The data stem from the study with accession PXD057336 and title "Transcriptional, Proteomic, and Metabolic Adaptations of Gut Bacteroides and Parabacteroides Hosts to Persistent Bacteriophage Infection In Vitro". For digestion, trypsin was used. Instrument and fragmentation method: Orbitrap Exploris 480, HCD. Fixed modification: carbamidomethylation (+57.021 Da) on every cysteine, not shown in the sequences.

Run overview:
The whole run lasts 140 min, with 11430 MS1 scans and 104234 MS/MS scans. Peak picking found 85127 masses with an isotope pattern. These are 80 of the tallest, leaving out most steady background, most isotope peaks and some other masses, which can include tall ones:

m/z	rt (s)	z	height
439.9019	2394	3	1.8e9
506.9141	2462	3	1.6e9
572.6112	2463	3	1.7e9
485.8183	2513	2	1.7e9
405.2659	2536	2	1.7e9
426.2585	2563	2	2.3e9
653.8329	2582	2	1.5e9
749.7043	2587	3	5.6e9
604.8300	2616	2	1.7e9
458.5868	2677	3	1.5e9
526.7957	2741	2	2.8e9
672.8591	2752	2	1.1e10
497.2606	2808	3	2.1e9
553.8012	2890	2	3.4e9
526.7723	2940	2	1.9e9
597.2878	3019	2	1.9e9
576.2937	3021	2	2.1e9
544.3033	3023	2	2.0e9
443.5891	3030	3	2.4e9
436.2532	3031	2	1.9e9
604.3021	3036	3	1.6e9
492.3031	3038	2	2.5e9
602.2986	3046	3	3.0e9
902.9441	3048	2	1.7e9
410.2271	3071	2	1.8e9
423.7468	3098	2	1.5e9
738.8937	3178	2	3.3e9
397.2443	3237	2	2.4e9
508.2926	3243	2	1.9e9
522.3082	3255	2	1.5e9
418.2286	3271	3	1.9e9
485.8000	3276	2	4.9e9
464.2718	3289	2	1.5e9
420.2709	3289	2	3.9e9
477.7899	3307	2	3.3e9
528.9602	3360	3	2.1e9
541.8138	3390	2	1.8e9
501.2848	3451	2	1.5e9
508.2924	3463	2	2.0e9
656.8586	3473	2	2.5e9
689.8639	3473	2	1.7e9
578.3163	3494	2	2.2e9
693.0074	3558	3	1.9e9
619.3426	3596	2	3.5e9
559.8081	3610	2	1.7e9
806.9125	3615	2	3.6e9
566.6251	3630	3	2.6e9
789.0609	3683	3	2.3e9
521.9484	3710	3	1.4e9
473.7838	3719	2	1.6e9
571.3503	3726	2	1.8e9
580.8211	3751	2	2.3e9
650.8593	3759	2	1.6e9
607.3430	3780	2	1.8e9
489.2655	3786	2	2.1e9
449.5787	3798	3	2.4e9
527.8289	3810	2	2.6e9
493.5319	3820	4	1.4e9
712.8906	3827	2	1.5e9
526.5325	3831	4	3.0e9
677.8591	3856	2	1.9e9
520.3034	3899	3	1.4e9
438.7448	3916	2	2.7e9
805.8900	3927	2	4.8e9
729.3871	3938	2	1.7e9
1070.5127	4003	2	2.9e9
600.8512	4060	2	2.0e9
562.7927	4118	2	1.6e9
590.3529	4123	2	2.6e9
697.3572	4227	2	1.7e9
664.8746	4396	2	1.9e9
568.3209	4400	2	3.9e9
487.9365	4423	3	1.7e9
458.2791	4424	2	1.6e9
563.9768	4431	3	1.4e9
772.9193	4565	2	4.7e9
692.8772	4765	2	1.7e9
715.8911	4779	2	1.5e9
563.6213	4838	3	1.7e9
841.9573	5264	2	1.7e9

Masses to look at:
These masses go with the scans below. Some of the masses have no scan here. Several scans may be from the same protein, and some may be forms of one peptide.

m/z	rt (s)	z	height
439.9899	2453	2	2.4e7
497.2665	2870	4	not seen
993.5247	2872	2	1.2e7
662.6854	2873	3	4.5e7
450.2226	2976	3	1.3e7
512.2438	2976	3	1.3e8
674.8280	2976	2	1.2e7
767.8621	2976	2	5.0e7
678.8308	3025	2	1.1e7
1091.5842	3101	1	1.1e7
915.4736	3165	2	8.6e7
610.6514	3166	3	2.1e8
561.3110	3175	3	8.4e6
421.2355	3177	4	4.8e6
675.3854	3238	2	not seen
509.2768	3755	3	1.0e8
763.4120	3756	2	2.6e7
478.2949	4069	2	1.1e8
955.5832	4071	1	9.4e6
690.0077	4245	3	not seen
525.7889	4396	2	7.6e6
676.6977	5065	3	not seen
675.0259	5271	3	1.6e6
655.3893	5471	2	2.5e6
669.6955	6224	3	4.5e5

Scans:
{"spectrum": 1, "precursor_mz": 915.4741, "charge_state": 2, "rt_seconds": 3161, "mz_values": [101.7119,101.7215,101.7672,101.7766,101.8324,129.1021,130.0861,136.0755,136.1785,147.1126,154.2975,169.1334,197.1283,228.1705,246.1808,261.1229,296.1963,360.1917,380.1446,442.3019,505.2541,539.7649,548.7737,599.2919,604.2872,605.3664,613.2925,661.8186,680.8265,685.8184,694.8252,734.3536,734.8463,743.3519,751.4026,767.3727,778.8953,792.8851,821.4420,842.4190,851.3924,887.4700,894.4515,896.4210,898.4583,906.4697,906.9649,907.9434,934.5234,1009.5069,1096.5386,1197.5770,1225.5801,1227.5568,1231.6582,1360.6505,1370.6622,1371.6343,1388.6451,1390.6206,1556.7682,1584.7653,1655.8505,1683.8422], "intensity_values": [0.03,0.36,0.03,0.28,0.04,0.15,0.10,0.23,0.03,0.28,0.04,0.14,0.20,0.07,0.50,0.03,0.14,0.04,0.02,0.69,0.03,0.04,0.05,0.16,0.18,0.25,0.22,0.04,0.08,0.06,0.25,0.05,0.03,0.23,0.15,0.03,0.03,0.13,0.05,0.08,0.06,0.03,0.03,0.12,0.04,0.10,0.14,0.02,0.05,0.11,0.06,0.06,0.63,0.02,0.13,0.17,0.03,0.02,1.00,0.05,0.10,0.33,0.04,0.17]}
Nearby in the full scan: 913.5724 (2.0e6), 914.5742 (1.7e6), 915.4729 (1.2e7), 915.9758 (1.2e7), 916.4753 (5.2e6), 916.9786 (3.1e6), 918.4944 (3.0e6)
Candidate sequences:
- AGAENRPAELSEYPVVK (confidence 0.99)
Fragment annotation: 129.1021 is y1-H2O, 130.0861 is y1-NH3, 136.0755 is imm Y, 147.1126 is y1, 169.1334 is internal-PV-CO, 197.1283 is internal-PV, 228.1705 is y2-H2O, 246.1808 is y2, 261.1229 is internal-YP, 296.1963 is internal-PVV, 360.1917 is internal-YPV, 380.1446 is internal-SEY, 442.3019 is y4, 505.2541 is b10++, 539.7649 is b11-H2O++, 548.7737 is b11++, 599.2919 is b6, 604.2872 is b12-H2O++, 605.3664 is y5, 613.2925 is b12++, 685.8184 is b13-H2O++, 694.8252 is b13++, 734.3536 is b14-H2O++, 743.3519 is b14++, 751.4026 is y13++, 767.3727 is b8, 792.8851 is b15++, 821.4420 is y7, 842.4190 is b16++, 896.4210 is b9, 906.4697 is precursor-H2O++, 906.9649 is precursor-NH3++, 934.5234 is y8, 1009.5069 is b10, 1096.5386 is b11, 1197.5770 is a12, 1225.5801 is b12, 1231.6582 is y11, 1360.6505 is a13, 1388.6451 is b13, 1556.7682 is a15, 1584.7653 is b15, 1683.8422 is b16

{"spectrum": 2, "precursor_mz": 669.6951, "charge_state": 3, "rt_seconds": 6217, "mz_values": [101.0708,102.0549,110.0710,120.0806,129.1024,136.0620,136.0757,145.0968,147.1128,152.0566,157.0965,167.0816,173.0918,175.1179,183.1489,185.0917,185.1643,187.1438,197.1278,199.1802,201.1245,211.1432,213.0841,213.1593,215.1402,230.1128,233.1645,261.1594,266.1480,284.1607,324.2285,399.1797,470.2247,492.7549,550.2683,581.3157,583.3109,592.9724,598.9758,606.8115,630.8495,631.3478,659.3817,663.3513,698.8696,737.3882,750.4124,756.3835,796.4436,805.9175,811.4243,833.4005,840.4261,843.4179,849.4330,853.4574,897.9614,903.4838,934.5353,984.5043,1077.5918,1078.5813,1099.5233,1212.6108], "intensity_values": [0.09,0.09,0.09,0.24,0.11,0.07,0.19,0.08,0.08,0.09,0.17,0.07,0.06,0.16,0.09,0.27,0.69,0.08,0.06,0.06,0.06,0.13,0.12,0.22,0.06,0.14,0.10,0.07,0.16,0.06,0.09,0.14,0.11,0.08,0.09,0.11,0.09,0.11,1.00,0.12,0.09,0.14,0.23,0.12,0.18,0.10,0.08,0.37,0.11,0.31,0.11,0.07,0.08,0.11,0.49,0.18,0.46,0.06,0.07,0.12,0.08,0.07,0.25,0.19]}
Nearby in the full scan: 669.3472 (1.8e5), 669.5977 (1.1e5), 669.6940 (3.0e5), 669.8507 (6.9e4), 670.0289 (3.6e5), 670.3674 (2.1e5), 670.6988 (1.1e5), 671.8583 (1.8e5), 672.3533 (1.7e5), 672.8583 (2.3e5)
Candidate sequences:
- LVPSVDALLDMGHGVNLTR (confidence 0.99)
Fragment annotation: 110.0710 is imm H, 129.1024 is internal-GV-CO, 157.0965 is internal-GV, 167.0816 is internal-PS-H2O, 175.1179 is y1, 185.0917 is internal-PS, 185.1643 is a2, 187.1438 is internal-LT-CO, 197.1278 is internal-VP, 213.1593 is b2, 215.1402 is internal-LT, 266.1480 is internal-VPS-H2O, 284.1607 is internal-VPS, 470.2247 is internal-PSVDA, 492.7549 is y9++, 550.2683 is y10++, 583.3109 is internal-PSVDAL, 598.9758 is y17+++, 606.8115 is y11++, 659.3817 is y6, 663.3513 is y12++, 698.8696 is y13++, 756.3835 is y14++, 796.4436 is y7, 805.9175 is y15++, 840.4261 is y16-H2O++, 849.4330 is y16++, 853.4574 is y8, 897.9614 is y17++, 984.5043 is y9, 1099.5233 is y10, 1212.6108 is y11

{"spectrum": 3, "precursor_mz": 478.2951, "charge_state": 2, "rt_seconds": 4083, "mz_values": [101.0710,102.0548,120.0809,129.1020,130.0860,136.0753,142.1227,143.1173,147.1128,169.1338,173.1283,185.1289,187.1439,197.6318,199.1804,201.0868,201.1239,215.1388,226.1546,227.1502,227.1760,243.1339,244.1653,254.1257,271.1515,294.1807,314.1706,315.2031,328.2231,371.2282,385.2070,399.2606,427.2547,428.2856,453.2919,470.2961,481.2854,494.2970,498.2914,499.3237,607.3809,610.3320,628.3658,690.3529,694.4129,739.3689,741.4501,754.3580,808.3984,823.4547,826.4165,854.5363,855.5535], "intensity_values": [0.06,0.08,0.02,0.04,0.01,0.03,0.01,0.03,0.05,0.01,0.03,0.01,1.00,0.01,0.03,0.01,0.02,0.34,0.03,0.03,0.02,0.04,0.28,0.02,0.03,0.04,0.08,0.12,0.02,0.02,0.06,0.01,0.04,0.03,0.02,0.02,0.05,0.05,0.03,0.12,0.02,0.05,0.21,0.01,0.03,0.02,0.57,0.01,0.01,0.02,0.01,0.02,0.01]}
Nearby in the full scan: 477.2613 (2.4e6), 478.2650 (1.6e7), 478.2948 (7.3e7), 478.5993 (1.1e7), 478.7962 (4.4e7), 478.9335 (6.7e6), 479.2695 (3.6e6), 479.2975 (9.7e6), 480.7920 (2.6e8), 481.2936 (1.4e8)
Candidate sequences:
- TLLEAIAPK (confidence 0.99)
Fragment annotation: 102.0548 is imm E, 129.1020 is y1-H2O, 130.0860 is y1-NH3, 147.1128 is y1, 185.1289 is internal-AI, 187.1439 is a2, 199.1804 is internal-LL-CO, 201.0868 is internal-EA, 215.1388 is b2, 226.1546 is y2-H2O, 227.1760 is internal-LL, 243.1339 is internal-LE, 244.1653 is y2, 314.1706 is internal-LEA, 315.2031 is y3, 328.2231 is b3, 371.2282 is y7++, 385.2070 is internal-EAIA, 427.2547 is internal-LLEA, 428.2856 is y4, 499.3237 is y5, 628.3658 is y6, 694.4129 is b7-H2O, 741.4501 is y7, 854.5363 is y8
Further peaks fit a co-eluting peptide: NRPIEESLSLFK, charge 3, m/z 478.27; its peaks: 271.1515 is b2, 294.1807 is y2, 481.2854 is b4, 494.2970 is y4, 607.3809 is y5, 610.3320 is b5, 739.3689 is b6, 823.4547 is y7

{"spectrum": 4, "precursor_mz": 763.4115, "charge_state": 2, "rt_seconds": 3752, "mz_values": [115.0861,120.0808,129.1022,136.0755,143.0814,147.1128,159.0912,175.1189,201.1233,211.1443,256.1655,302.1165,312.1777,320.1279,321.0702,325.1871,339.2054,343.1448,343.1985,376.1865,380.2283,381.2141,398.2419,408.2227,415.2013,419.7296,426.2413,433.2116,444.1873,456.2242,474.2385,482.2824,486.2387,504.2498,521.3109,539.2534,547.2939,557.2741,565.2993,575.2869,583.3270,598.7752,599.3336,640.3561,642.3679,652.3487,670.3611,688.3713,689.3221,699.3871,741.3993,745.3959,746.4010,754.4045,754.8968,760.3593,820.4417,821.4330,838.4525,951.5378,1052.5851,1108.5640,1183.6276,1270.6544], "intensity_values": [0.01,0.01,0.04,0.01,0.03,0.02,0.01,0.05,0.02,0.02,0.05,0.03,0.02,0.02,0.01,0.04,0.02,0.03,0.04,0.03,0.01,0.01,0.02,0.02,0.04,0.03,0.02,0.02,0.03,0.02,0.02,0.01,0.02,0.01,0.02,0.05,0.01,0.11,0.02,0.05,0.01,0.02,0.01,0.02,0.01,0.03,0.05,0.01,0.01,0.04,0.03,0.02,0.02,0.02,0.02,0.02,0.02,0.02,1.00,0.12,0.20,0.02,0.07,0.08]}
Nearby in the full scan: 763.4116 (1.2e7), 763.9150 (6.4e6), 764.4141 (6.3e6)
Candidate sequences:
- AALSMTIPTGTGIHR (confidence 0.99)
Fragment annotation: 115.0861 is a2, 143.0814 is b2, 175.1189 is y1, 201.1233 is internal-LS, 211.1443 is internal-IP, 256.1655 is b3, 302.1165 is internal-SMT-H2O, 312.1777 is y2, 320.1279 is internal-SMT, 325.1871 is b4-H2O, 343.1985 is b4, 419.7296 is y8++, 433.2116 is internal-LSMT, 456.2242 is b5-H2O, 474.2385 is b5, 482.2824 is y4, 547.2939 is a6, 557.2741 is b6-H2O, 575.2869 is b6, 583.3270 is y5, 640.3561 is y6, 670.3611 is b7-H2O, 688.3713 is b7, 741.3993 is y7, 754.4045 is precursor-H2O++, 754.8968 is precursor-NH3++, 820.4417 is y8-H2O, 821.4330 is y8-NH3, 838.4525 is y8, 951.5378 is y9, 1052.5851 is y10, 1183.6276 is y11, 1270.6544 is y12

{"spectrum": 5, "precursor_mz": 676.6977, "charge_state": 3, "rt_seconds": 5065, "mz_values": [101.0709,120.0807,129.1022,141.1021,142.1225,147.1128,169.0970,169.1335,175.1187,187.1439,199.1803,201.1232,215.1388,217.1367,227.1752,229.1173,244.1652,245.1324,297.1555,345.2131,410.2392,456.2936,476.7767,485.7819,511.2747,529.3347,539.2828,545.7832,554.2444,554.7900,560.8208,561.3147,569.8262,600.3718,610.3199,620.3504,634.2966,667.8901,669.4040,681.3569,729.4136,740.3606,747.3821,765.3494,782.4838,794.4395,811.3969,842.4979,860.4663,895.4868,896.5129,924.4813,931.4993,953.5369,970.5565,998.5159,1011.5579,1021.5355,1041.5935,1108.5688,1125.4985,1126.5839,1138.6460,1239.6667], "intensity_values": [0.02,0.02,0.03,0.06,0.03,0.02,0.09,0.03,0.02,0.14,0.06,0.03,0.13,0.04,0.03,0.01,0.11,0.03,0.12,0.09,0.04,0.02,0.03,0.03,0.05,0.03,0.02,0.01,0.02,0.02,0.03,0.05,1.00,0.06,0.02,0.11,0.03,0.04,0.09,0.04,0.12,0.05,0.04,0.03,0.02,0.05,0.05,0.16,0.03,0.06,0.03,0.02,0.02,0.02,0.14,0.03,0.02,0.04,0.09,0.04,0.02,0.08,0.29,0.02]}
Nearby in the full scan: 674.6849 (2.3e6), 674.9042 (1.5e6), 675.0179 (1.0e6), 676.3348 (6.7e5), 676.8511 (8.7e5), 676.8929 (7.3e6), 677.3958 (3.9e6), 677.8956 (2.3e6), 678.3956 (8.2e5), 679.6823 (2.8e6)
Candidate sequences:
- NIKELEGVDVAILCTPTR (confidence 0.90)
Fragment annotation: 175.1187 is y1, 634.2966 is y5, 747.3821 is y6, 860.4663 is y7, 931.4993 is y8, 998.5159 is b9
Further peaks fit a co-eluting peptide: ITPAQLEAAITPK, charge 2, m/z 676.89; its peaks: 147.1128 is y1, 215.1388 is b2, 244.1652 is y2, 345.2131 is y3, 529.3347 is y5, 600.3718 is y6, 729.4136 is y7, 842.4979 is y8, 895.4868 is b9, 970.5565 is y9, 1041.5935 is y10, 1138.6460 is y11

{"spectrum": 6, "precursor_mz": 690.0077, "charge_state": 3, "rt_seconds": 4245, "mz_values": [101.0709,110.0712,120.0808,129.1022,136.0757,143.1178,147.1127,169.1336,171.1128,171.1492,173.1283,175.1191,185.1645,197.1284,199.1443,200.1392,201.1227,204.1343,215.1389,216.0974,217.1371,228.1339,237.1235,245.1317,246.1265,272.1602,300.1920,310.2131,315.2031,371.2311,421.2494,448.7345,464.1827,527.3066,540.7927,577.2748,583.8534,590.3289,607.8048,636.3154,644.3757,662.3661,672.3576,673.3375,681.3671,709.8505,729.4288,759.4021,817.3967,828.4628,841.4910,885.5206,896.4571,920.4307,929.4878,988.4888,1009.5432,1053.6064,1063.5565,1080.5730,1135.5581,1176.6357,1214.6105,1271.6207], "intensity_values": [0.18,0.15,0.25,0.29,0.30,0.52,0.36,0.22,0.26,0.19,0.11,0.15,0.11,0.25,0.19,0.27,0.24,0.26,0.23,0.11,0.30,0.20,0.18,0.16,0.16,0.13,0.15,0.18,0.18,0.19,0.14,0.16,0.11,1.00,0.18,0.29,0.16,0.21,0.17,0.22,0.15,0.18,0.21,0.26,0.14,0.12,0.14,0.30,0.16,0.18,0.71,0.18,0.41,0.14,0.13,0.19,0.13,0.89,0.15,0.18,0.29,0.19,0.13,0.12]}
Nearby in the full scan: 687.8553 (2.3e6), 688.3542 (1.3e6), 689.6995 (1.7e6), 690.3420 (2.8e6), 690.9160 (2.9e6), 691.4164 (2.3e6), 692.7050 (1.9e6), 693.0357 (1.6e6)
Candidate sequences:
- GITYTNFGPGMSMGHTVAVK (confidence 0.90)
Fragment annotation: 110.0712 is imm H, 120.0808 is imm F, 129.1022 is y1-H2O, 136.0757 is imm Y, 143.1178 is a2, 147.1127 is y1, 171.1128 is b2, 272.1602 is b3, 300.1920 is y3-NH3, 371.2311 is internal-TVAV, 607.8048 is y12++, 636.3154 is y13++, 709.8505 is y14++, 817.3967 is y16++, 929.4878 is y9, 1214.6105 is y12, 1271.6207 is y13

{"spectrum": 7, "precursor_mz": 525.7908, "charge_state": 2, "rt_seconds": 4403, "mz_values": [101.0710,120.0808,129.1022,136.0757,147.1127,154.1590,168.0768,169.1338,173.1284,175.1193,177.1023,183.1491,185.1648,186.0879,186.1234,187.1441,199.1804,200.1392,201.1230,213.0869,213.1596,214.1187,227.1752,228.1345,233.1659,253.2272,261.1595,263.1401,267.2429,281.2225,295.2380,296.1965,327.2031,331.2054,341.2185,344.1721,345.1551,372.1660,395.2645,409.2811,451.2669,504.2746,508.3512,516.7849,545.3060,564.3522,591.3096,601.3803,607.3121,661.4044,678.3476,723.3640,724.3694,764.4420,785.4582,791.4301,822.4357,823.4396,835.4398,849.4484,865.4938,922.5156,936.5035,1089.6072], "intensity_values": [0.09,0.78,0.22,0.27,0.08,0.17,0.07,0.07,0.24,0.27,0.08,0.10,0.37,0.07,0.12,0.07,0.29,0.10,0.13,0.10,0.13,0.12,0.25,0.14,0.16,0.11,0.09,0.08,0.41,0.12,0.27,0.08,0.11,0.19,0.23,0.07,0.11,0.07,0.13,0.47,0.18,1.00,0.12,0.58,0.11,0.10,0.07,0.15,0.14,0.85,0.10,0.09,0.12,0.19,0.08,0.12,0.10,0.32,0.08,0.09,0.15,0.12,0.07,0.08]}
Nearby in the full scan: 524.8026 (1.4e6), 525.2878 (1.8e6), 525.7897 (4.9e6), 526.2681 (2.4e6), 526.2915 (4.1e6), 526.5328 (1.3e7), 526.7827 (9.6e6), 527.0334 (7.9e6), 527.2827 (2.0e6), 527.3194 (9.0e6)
Candidate sequences:
- QGGFPIYLR (confidence 0.99)
Fragment annotation: 101.0710 is a1, 120.0808 is imm F, 136.0757 is imm Y, 168.0768 is b2-H2O, 175.1193 is y1, 186.0879 is b2, 331.2054 is y5++, 372.1660 is b4-H2O, 451.2669 is y3, 516.7849 is precursor-H2O++, 564.3522 is y4, 661.4044 is y5, 865.4938 is y7, 922.5156 is y8
Further peaks fit a co-eluting peptide: VINLDKDSEPDIYNAIKR, charge 4, m/z 526.53; its peaks: 213.1596 is b2, 327.2031 is b3, 601.3803 is y5, 764.4420 is y6, 1089.6072 is y9

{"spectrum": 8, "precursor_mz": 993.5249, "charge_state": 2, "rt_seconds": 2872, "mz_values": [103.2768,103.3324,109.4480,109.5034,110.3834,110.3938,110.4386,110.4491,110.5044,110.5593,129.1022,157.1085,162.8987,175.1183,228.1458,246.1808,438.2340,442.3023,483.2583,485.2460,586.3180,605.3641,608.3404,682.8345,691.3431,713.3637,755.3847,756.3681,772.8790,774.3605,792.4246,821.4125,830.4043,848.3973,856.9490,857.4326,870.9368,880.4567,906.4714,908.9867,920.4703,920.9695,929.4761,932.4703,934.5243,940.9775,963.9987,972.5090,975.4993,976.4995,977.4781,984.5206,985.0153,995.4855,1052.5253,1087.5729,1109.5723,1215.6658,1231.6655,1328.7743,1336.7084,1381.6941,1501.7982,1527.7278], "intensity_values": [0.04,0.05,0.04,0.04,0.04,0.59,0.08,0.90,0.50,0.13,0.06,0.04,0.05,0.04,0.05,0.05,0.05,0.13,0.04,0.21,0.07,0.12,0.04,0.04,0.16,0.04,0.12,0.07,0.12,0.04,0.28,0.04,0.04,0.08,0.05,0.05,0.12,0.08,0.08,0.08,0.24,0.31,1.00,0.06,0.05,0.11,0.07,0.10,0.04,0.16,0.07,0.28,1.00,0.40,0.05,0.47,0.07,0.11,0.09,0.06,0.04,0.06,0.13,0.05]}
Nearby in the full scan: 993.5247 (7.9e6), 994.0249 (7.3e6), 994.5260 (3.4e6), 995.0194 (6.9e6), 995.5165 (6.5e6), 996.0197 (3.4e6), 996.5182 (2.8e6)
Compared with scan 1, this peptide measures about 156.10 Da heavier. The peaks in common include scan 1's y2, y4, y5, y8 and y11. Moved by the same mass, divided by the ion's charge: scan 1's b6 to 755.3847 (b7 here), b9 to 1052.5253 (b10 here), b12 to 1381.6941 (b13 here), b12++ to 691.3431 (b13++ here), b13++ to 772.8790 (b14++ here).
Candidate sequences:
- RAGAENRPAELSEYPVVK (confidence 0.99)
Fragment annotation: 129.1022 is y1-H2O, 228.1458 is b2, 246.1808 is y2, 442.3023 is y4, 485.2460 is b5, 605.3641 is y5, 682.8345 is b13-NH3++, 691.3431 is b13++, 755.3847 is b7, 772.8790 is b14++, 821.4125 is b15++, 870.9368 is b16++, 920.4703 is b17++, 920.9695 is b17++ M+1, 934.5243 is y8, 984.5206 is precursor-H2O++, 985.0153 is precursor-NH3++, 1052.5253 is b10, 1231.6655 is y11, 1381.6941 is b13, 1501.7982 is y13, 1527.7278 is b14-NH3

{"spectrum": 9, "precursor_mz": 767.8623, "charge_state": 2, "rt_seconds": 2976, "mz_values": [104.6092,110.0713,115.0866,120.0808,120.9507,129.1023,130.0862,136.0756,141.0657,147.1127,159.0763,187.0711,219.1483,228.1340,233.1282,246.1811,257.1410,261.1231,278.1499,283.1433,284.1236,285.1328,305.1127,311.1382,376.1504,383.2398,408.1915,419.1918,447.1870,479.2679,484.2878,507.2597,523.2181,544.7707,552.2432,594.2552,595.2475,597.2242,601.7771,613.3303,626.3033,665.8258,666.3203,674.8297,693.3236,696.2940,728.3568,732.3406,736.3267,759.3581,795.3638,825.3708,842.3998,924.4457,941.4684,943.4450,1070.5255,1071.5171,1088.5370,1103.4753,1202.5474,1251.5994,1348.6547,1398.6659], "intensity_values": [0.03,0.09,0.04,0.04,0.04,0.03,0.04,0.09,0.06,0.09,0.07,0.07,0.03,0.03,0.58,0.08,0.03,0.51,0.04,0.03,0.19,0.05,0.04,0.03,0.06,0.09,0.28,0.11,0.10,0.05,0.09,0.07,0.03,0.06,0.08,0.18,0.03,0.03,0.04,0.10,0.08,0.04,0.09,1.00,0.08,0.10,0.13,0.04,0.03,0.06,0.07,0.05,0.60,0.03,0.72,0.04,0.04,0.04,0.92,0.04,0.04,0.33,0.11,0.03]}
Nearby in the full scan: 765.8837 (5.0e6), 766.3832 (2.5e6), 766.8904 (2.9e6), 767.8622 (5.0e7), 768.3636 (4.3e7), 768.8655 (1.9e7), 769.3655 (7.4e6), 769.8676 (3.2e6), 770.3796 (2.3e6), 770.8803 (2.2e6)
Candidate sequences:
- ADPYFVNDETHVK (confidence 0.99)
Fragment annotation: 110.0713 is imm H, 120.0808 is imm F, 129.1023 is y1-H2O, 130.0862 is y1-NH3, 136.0756 is imm Y, 147.1127 is y1, 159.0763 is a2, 187.0711 is b2, 233.1282 is internal-PY-CO, 246.1811 is y2, 261.1231 is internal-PY, 283.1433 is internal-YF-CO, 284.1236 is b3, 311.1382 is internal-YF, 376.1504 is internal-DPY, 383.2398 is y3, 408.1915 is internal-PYF, 419.1918 is a4, 447.1870 is b4, 484.2878 is y4, 507.2597 is internal-PYFV, 523.2181 is internal-DPYF, 544.7707 is y9++, 594.2552 is b5, 613.3303 is y5, 626.3033 is y10++, 665.8258 is y11-H2O++, 666.3203 is y11-NH3++, 674.8297 is y11++, 693.3236 is b6, 728.3568 is y6, 732.3406 is y12++, 736.3267 is internal-PYFVND, 825.3708 is y7-NH3, 842.3998 is y7, 924.4457 is y8-NH3, 941.4684 is y8, 1070.5255 is y9-H2O, 1071.5171 is y9-NH3, 1088.5370 is y9, 1251.5994 is y10, 1348.6547 is y11

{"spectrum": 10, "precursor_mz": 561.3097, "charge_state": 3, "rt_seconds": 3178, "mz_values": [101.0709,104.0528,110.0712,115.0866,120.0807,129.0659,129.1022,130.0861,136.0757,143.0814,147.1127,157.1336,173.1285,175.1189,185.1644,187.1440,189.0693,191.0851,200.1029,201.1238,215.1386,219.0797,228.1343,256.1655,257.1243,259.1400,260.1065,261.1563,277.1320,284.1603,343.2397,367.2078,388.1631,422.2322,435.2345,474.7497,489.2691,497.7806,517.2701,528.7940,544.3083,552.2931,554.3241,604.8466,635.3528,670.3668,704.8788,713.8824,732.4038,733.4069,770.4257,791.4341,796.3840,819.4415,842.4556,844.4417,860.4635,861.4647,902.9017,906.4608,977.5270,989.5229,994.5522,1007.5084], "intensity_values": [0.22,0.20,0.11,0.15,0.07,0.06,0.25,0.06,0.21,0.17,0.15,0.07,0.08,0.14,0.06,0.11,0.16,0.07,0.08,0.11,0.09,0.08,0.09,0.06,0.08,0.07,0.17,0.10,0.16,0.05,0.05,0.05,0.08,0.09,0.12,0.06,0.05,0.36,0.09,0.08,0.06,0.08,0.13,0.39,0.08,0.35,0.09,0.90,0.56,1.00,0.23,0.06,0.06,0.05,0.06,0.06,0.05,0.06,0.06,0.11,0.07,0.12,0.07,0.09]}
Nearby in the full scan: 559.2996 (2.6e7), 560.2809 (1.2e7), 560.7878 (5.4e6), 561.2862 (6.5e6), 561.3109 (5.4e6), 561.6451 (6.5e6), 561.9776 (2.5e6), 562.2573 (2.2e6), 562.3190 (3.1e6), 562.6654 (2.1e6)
Compared with scan 4, the neutral mass is about 156.10 Da heavier. Shared peaks include that scan's b2, b3 and y1. Moved by the same mass, divided by the ion's charge: that scan's y8 to 994.5522 (y9 here), y8++ to 497.7806 (y9++ here).
Candidate sequences:
- AALSMTIPTGTGIHRR (confidence 0.90)
Fragment annotation: 104.0528 is imm M, 110.0712 is imm H, 115.0866 is a2, 143.0814 is b2, 175.1189 is y1, 256.1655 is b3, 489.2691 is y9-NH3++, 497.7806 is y9++, 554.3241 is y10++, 604.8466 is y11++, 670.3668 is y12++, 704.8788 is y13-H2O++, 713.8824 is y13++, 770.4257 is y14++, 977.5270 is y9-NH3, 994.5522 is y9
Further peaks fit a co-eluting peptide: MGAQPSLPYR, charge 2, m/z 560.28; its peaks: 189.0693 is b2, 260.1065 is b3, 388.1631 is b4, 435.2345 is y3, 635.3528 is y5, 732.4038 is y6, 860.4635 is y7

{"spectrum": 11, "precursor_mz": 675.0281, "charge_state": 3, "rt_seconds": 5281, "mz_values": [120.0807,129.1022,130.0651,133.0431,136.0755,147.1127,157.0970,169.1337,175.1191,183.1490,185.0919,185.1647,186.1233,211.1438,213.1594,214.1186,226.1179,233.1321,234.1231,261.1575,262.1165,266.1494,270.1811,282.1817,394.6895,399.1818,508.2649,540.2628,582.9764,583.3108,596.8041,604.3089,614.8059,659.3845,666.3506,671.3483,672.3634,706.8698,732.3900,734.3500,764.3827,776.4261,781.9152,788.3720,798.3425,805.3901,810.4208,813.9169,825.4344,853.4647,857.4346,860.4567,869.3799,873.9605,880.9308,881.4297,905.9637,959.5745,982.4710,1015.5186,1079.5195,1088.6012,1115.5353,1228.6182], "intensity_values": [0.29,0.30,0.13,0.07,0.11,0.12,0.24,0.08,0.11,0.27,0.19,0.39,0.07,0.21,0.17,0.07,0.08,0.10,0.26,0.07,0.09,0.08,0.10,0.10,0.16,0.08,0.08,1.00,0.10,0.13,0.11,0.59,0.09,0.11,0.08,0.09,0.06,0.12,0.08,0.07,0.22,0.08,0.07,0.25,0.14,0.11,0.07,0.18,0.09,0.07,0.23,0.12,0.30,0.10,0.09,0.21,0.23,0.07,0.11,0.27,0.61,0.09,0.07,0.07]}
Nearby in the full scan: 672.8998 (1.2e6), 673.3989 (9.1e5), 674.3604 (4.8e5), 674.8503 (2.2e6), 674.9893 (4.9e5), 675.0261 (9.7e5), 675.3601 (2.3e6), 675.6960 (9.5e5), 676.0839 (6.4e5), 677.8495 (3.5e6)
Against scan 2, this peptide measures about 16.00 Da heavier. The peaks in common include scan 2's b2, y1, y6 and y8. Moved by the same mass, divided by the ion's charge: scan 2's y10 to 1115.5353, y11 to 1228.6182, y11++ to 614.8059, y12++ to 671.3483, y13++ to 706.8698.
Candidate sequences:
- LVPSVDALLDM[Oxidation]GHGVNLTR (confidence 0.99)
Fragment annotation: 175.1191 is y1, 185.1647 is a2, 186.1233 is y3-H2O++, 213.1594 is b2, 583.3108 is internal-PSVDAL, 604.3089 is y17+++, 614.8059 is y11++, 659.3845 is y6, 671.3483 is y12++, 706.8698 is y13++, 764.3827 is y14++, 781.9152 is y15-CH4SO++, 813.9169 is y15++, 825.4344 is y16-CH4SO++, 853.4647 is y8, 857.4346 is y16++, 873.9605 is y17-CH4SO++, 905.9637 is y17++, 1115.5353 is y10, 1228.6182 is y11

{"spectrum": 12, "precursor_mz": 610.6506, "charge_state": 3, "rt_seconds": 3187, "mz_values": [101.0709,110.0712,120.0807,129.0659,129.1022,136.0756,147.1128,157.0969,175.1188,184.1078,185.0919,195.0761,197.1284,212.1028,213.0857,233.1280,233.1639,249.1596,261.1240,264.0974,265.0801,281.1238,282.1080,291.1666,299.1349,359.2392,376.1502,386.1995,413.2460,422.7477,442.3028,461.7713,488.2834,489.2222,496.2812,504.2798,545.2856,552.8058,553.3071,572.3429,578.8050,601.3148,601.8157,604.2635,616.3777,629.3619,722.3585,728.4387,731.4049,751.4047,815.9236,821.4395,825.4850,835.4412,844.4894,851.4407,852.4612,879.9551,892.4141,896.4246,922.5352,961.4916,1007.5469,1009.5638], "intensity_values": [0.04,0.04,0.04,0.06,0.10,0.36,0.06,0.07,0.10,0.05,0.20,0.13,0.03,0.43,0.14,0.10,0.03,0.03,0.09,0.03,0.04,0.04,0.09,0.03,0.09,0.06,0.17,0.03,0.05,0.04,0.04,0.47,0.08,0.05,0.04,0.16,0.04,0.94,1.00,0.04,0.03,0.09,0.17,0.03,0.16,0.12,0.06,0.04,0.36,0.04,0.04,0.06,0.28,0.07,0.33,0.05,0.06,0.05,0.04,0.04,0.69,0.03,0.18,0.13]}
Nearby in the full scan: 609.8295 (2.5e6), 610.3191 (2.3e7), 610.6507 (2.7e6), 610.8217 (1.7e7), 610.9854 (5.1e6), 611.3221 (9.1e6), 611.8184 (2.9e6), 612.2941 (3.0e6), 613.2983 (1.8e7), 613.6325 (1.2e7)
The same neutral mass as scan 1, at another charge and at about the same time. The peaks in common include scan 1's b9, y1, y4, y7 and y13++.
Candidate sequences:
- AGAENRPAELSEYPVVK (confidence 0.90)
Fragment annotation: 101.0709 is a2, 129.0659 is b2, 129.1022 is y1-H2O, 136.0756 is imm Y, 147.1128 is y1, 442.3028 is y4, 751.4047 is y13++, 815.9236 is y14++, 821.4395 is y7, 851.4407 is y15++, 879.9551 is y16++, 896.4246 is b9

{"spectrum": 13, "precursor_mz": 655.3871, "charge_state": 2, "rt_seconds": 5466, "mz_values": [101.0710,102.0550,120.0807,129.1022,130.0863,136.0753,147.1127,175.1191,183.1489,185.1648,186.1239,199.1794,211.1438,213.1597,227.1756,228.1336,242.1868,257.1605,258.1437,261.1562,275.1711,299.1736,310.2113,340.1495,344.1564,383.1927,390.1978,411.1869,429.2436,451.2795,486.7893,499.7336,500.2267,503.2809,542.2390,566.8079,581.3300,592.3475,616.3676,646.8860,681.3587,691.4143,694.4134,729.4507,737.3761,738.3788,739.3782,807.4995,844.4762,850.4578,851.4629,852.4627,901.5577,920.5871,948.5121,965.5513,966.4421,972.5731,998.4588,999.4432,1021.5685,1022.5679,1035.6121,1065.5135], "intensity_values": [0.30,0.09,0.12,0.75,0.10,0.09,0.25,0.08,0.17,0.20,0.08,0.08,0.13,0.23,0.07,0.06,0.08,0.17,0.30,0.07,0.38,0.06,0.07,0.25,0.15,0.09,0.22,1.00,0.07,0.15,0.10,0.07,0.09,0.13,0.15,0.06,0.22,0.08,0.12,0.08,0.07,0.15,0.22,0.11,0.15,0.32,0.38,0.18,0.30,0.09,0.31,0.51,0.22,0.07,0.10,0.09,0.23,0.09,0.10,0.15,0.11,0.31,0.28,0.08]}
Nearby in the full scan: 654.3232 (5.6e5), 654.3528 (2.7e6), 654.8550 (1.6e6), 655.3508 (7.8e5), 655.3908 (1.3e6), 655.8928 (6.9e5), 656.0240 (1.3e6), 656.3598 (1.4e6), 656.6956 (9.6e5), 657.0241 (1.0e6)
Candidate sequences:
- [Gln->pyro-Glu]-QLLKDIIIDQK (confidence 0.99)
Fragment annotation: 101.0710 is imm Q, 129.1022 is y1-H2O, 130.0863 is y1-NH3, 147.1127 is y1, 257.1605 is y2-H2O, 258.1437 is y2-NH3, 275.1711 is y2, 310.2113 is a3, 390.1978 is y3, 486.7893 is y8++, 503.2809 is y4, 581.3300 is b5, 616.3676 is y5, 694.4134 is b6, 729.4507 is y6, 807.4995 is b7, 844.4762 is y7, 920.5871 is b8, 972.5731 is y8, 1035.6121 is b9
Further peaks fit a co-eluting peptide: EAINHAMAAGVPIVFAINK, charge 3, m/z 656.02; its peaks: 261.1562 is y2, 592.3475 is y5, 691.4143 is y6, 966.4421 is b10, 1065.5135 is b11

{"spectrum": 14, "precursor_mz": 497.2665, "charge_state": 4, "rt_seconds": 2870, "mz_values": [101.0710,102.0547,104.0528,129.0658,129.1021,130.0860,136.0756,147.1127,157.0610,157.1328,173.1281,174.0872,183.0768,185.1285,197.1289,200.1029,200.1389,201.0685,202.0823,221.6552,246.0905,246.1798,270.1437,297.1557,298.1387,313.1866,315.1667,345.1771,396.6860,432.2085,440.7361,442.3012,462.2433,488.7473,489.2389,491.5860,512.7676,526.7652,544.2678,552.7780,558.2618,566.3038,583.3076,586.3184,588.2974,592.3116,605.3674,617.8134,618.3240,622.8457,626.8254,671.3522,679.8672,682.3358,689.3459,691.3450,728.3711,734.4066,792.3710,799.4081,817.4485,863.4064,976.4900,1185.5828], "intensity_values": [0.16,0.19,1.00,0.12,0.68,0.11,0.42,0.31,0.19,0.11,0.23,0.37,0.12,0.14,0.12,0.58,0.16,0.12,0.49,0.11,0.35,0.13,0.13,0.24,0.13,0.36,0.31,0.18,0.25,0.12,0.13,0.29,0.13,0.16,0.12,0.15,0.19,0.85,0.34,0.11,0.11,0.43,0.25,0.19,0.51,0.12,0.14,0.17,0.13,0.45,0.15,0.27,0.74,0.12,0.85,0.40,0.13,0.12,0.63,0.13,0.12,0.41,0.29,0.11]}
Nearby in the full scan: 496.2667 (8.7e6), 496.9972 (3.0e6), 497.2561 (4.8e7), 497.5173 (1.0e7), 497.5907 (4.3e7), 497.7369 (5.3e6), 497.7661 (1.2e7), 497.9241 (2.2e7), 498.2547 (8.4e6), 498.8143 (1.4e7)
The same neutral mass as scan 8, at another charge and at about the same time. The peaks in common include scan 8's b13++, y2, y4 and y5.
Candidate sequences:
- RAGAENRPAELSEYPVVK (confidence 0.99)
Fragment annotation: 102.0547 is imm E, 129.1021 is y1-H2O, 130.0860 is y1-NH3, 136.0756 is imm Y, 147.1127 is y1, 173.1281 is y3++, 200.1029 is internal-AGA, 221.6552 is y4++, 246.1798 is y2, 298.1387 is internal-PAE, 442.3012 is y4, 462.2433 is b9++, 526.7652 is b10++, 583.3076 is b11++, 605.3674 is y5, 617.8134 is b12-H2O++, 626.8254 is b12++, 682.3358 is b13-H2O++, 691.3450 is b13++, 734.4066 is y6

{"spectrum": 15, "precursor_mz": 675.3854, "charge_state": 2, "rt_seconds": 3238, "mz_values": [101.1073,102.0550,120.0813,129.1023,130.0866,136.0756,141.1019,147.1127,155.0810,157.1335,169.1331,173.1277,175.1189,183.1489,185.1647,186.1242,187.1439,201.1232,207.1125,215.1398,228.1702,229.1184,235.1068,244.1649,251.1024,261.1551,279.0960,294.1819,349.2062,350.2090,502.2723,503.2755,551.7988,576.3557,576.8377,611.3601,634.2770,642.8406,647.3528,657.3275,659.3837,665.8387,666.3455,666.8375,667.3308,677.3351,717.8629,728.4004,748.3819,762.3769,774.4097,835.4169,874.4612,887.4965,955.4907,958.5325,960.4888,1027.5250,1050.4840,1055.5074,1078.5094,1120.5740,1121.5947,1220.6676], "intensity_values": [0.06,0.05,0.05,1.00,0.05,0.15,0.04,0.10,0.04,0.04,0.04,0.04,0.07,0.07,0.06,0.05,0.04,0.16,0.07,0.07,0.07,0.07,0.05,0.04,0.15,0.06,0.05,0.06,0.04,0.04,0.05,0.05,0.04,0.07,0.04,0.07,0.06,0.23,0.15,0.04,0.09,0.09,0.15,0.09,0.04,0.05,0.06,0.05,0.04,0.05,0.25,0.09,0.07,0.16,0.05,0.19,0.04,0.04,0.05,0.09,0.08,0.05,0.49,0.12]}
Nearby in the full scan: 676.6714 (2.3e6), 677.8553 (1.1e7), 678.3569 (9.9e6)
Candidate sequences:
- KVYAIDNALVSR selected as M+1 (confidence 0.99)
Fragment annotation: 101.1073 is a1, 136.0756 is imm Y, 175.1189 is y1, 228.1702 is b2, 659.3837 is y6, 774.4097 is y7, 887.4965 is y8, 958.5325 is y9, 1121.5947 is y10, 1220.6676 is y11

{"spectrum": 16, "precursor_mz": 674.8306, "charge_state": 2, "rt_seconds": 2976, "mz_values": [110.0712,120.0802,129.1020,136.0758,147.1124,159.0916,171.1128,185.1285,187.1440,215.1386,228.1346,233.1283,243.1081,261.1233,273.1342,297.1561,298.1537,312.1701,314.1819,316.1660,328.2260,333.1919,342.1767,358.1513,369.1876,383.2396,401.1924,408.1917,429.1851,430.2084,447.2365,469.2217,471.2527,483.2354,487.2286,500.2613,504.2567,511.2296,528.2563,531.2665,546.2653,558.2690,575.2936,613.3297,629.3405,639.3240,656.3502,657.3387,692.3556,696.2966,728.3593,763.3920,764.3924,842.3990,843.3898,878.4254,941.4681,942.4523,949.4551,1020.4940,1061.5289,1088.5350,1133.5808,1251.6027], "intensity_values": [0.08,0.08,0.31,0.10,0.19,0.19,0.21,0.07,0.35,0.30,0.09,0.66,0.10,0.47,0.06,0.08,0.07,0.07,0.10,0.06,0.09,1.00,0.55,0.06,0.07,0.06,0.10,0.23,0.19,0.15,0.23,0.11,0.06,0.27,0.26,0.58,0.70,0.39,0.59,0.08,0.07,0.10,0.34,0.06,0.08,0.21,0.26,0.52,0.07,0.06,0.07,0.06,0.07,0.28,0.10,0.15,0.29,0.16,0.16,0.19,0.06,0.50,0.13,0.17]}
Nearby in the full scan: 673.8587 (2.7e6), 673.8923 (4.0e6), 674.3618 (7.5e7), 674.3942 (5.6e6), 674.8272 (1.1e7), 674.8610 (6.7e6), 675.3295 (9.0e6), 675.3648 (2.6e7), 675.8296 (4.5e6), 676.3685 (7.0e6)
Compared with scan 9, this peptide measures about 186.06 Da lighter. The two peak together, so the shorter may have broken off the longer in the ion source. Shared peaks include that scan's y1, y3, y5, y6, y7, y8, y9 and y10. Shifted by that mass: that scan's b4 to 261.1233 (b2 here), b5 to 408.1917 (b3 here).
Candidate sequences:
- PYFVNDETHVK (confidence 0.99)
Fragment annotation: 110.0712 is imm H, 120.0802 is imm F, 129.1020 is y1-H2O, 136.0758 is imm Y, 147.1124 is y1, 233.1283 is a2, 261.1233 is b2, 383.2396 is y3, 408.1917 is b3, 613.3297 is y5, 728.3593 is y6, 842.3990 is y7, 941.4681 is y8, 1088.5350 is y9, 1251.6027 is y10

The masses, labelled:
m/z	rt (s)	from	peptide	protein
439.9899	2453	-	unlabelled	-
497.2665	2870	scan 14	RAGAENRPAELSEYPVVK	ddh
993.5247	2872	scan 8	RAGAENRPAELSEYPVVK	ddh
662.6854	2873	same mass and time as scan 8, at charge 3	RAGAENRPAELSEYPVVK	ddh
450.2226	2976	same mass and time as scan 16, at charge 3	PYFVNDETHVK	ddh
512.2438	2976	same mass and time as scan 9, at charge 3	ADPYFVNDETHVK	ddh
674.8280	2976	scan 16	PYFVNDETHVK	ddh
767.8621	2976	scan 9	ADPYFVNDETHVK	ddh
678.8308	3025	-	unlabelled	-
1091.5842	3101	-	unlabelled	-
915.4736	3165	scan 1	AGAENRPAELSEYPVVK	ddh
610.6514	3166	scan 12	AGAENRPAELSEYPVVK	ddh
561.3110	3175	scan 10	AALSMTIPTGTGIHRR	ddh
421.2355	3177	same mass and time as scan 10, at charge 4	AALSMTIPTGTGIHRR	ddh
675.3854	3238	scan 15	KVYAIDNALVSR selected as M+1	ATP-binding protein (A0AAQ0LPL4)
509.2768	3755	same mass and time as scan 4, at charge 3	AALSMTIPTGTGIHR	ddh
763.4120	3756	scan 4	AALSMTIPTGTGIHR	ddh
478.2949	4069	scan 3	TLLEAIAPK	ddh
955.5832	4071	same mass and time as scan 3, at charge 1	TLLEAIAPK	ddh
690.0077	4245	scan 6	GITYTNFGPGMSMGHTVAVK	ddh
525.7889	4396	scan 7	QGGFPIYLR	ATP-binding protein (A0AAQ0LPL4)
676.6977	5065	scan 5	NIKELEGVDVAILCTPTR	ddh
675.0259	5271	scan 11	LVPSVDALLDM[Oxidation]GHGVNLTR	ddh
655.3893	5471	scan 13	[Gln->pyro-Glu]-QLLKDIIIDQK	ATP-binding protein (A0AAQ0LPL4)
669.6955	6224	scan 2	LVPSVDALLDMGHGVNLTR	ddh

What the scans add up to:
- Scans 1, 2, 3, 4, 5, 6, 8, 9, 10, 11, 12, 14 and 16: 10 peptides of Meso-diaminopimelate D-dehydrogenase (ddh, A0A6N2QX57, Bacteroides intestinalis). These scans cover residues 36-71, 131-159, 166-181 and 202-233 of its 299 residues.
- Scans 7, 13 and 15: 3 peptides of ATP-binding protein (DWX27_11305, A0AAQ0LPL4, Bacteroides intestinalis). These scans cover residues 3-13, 189-197 and 292-303 of its 415 residues.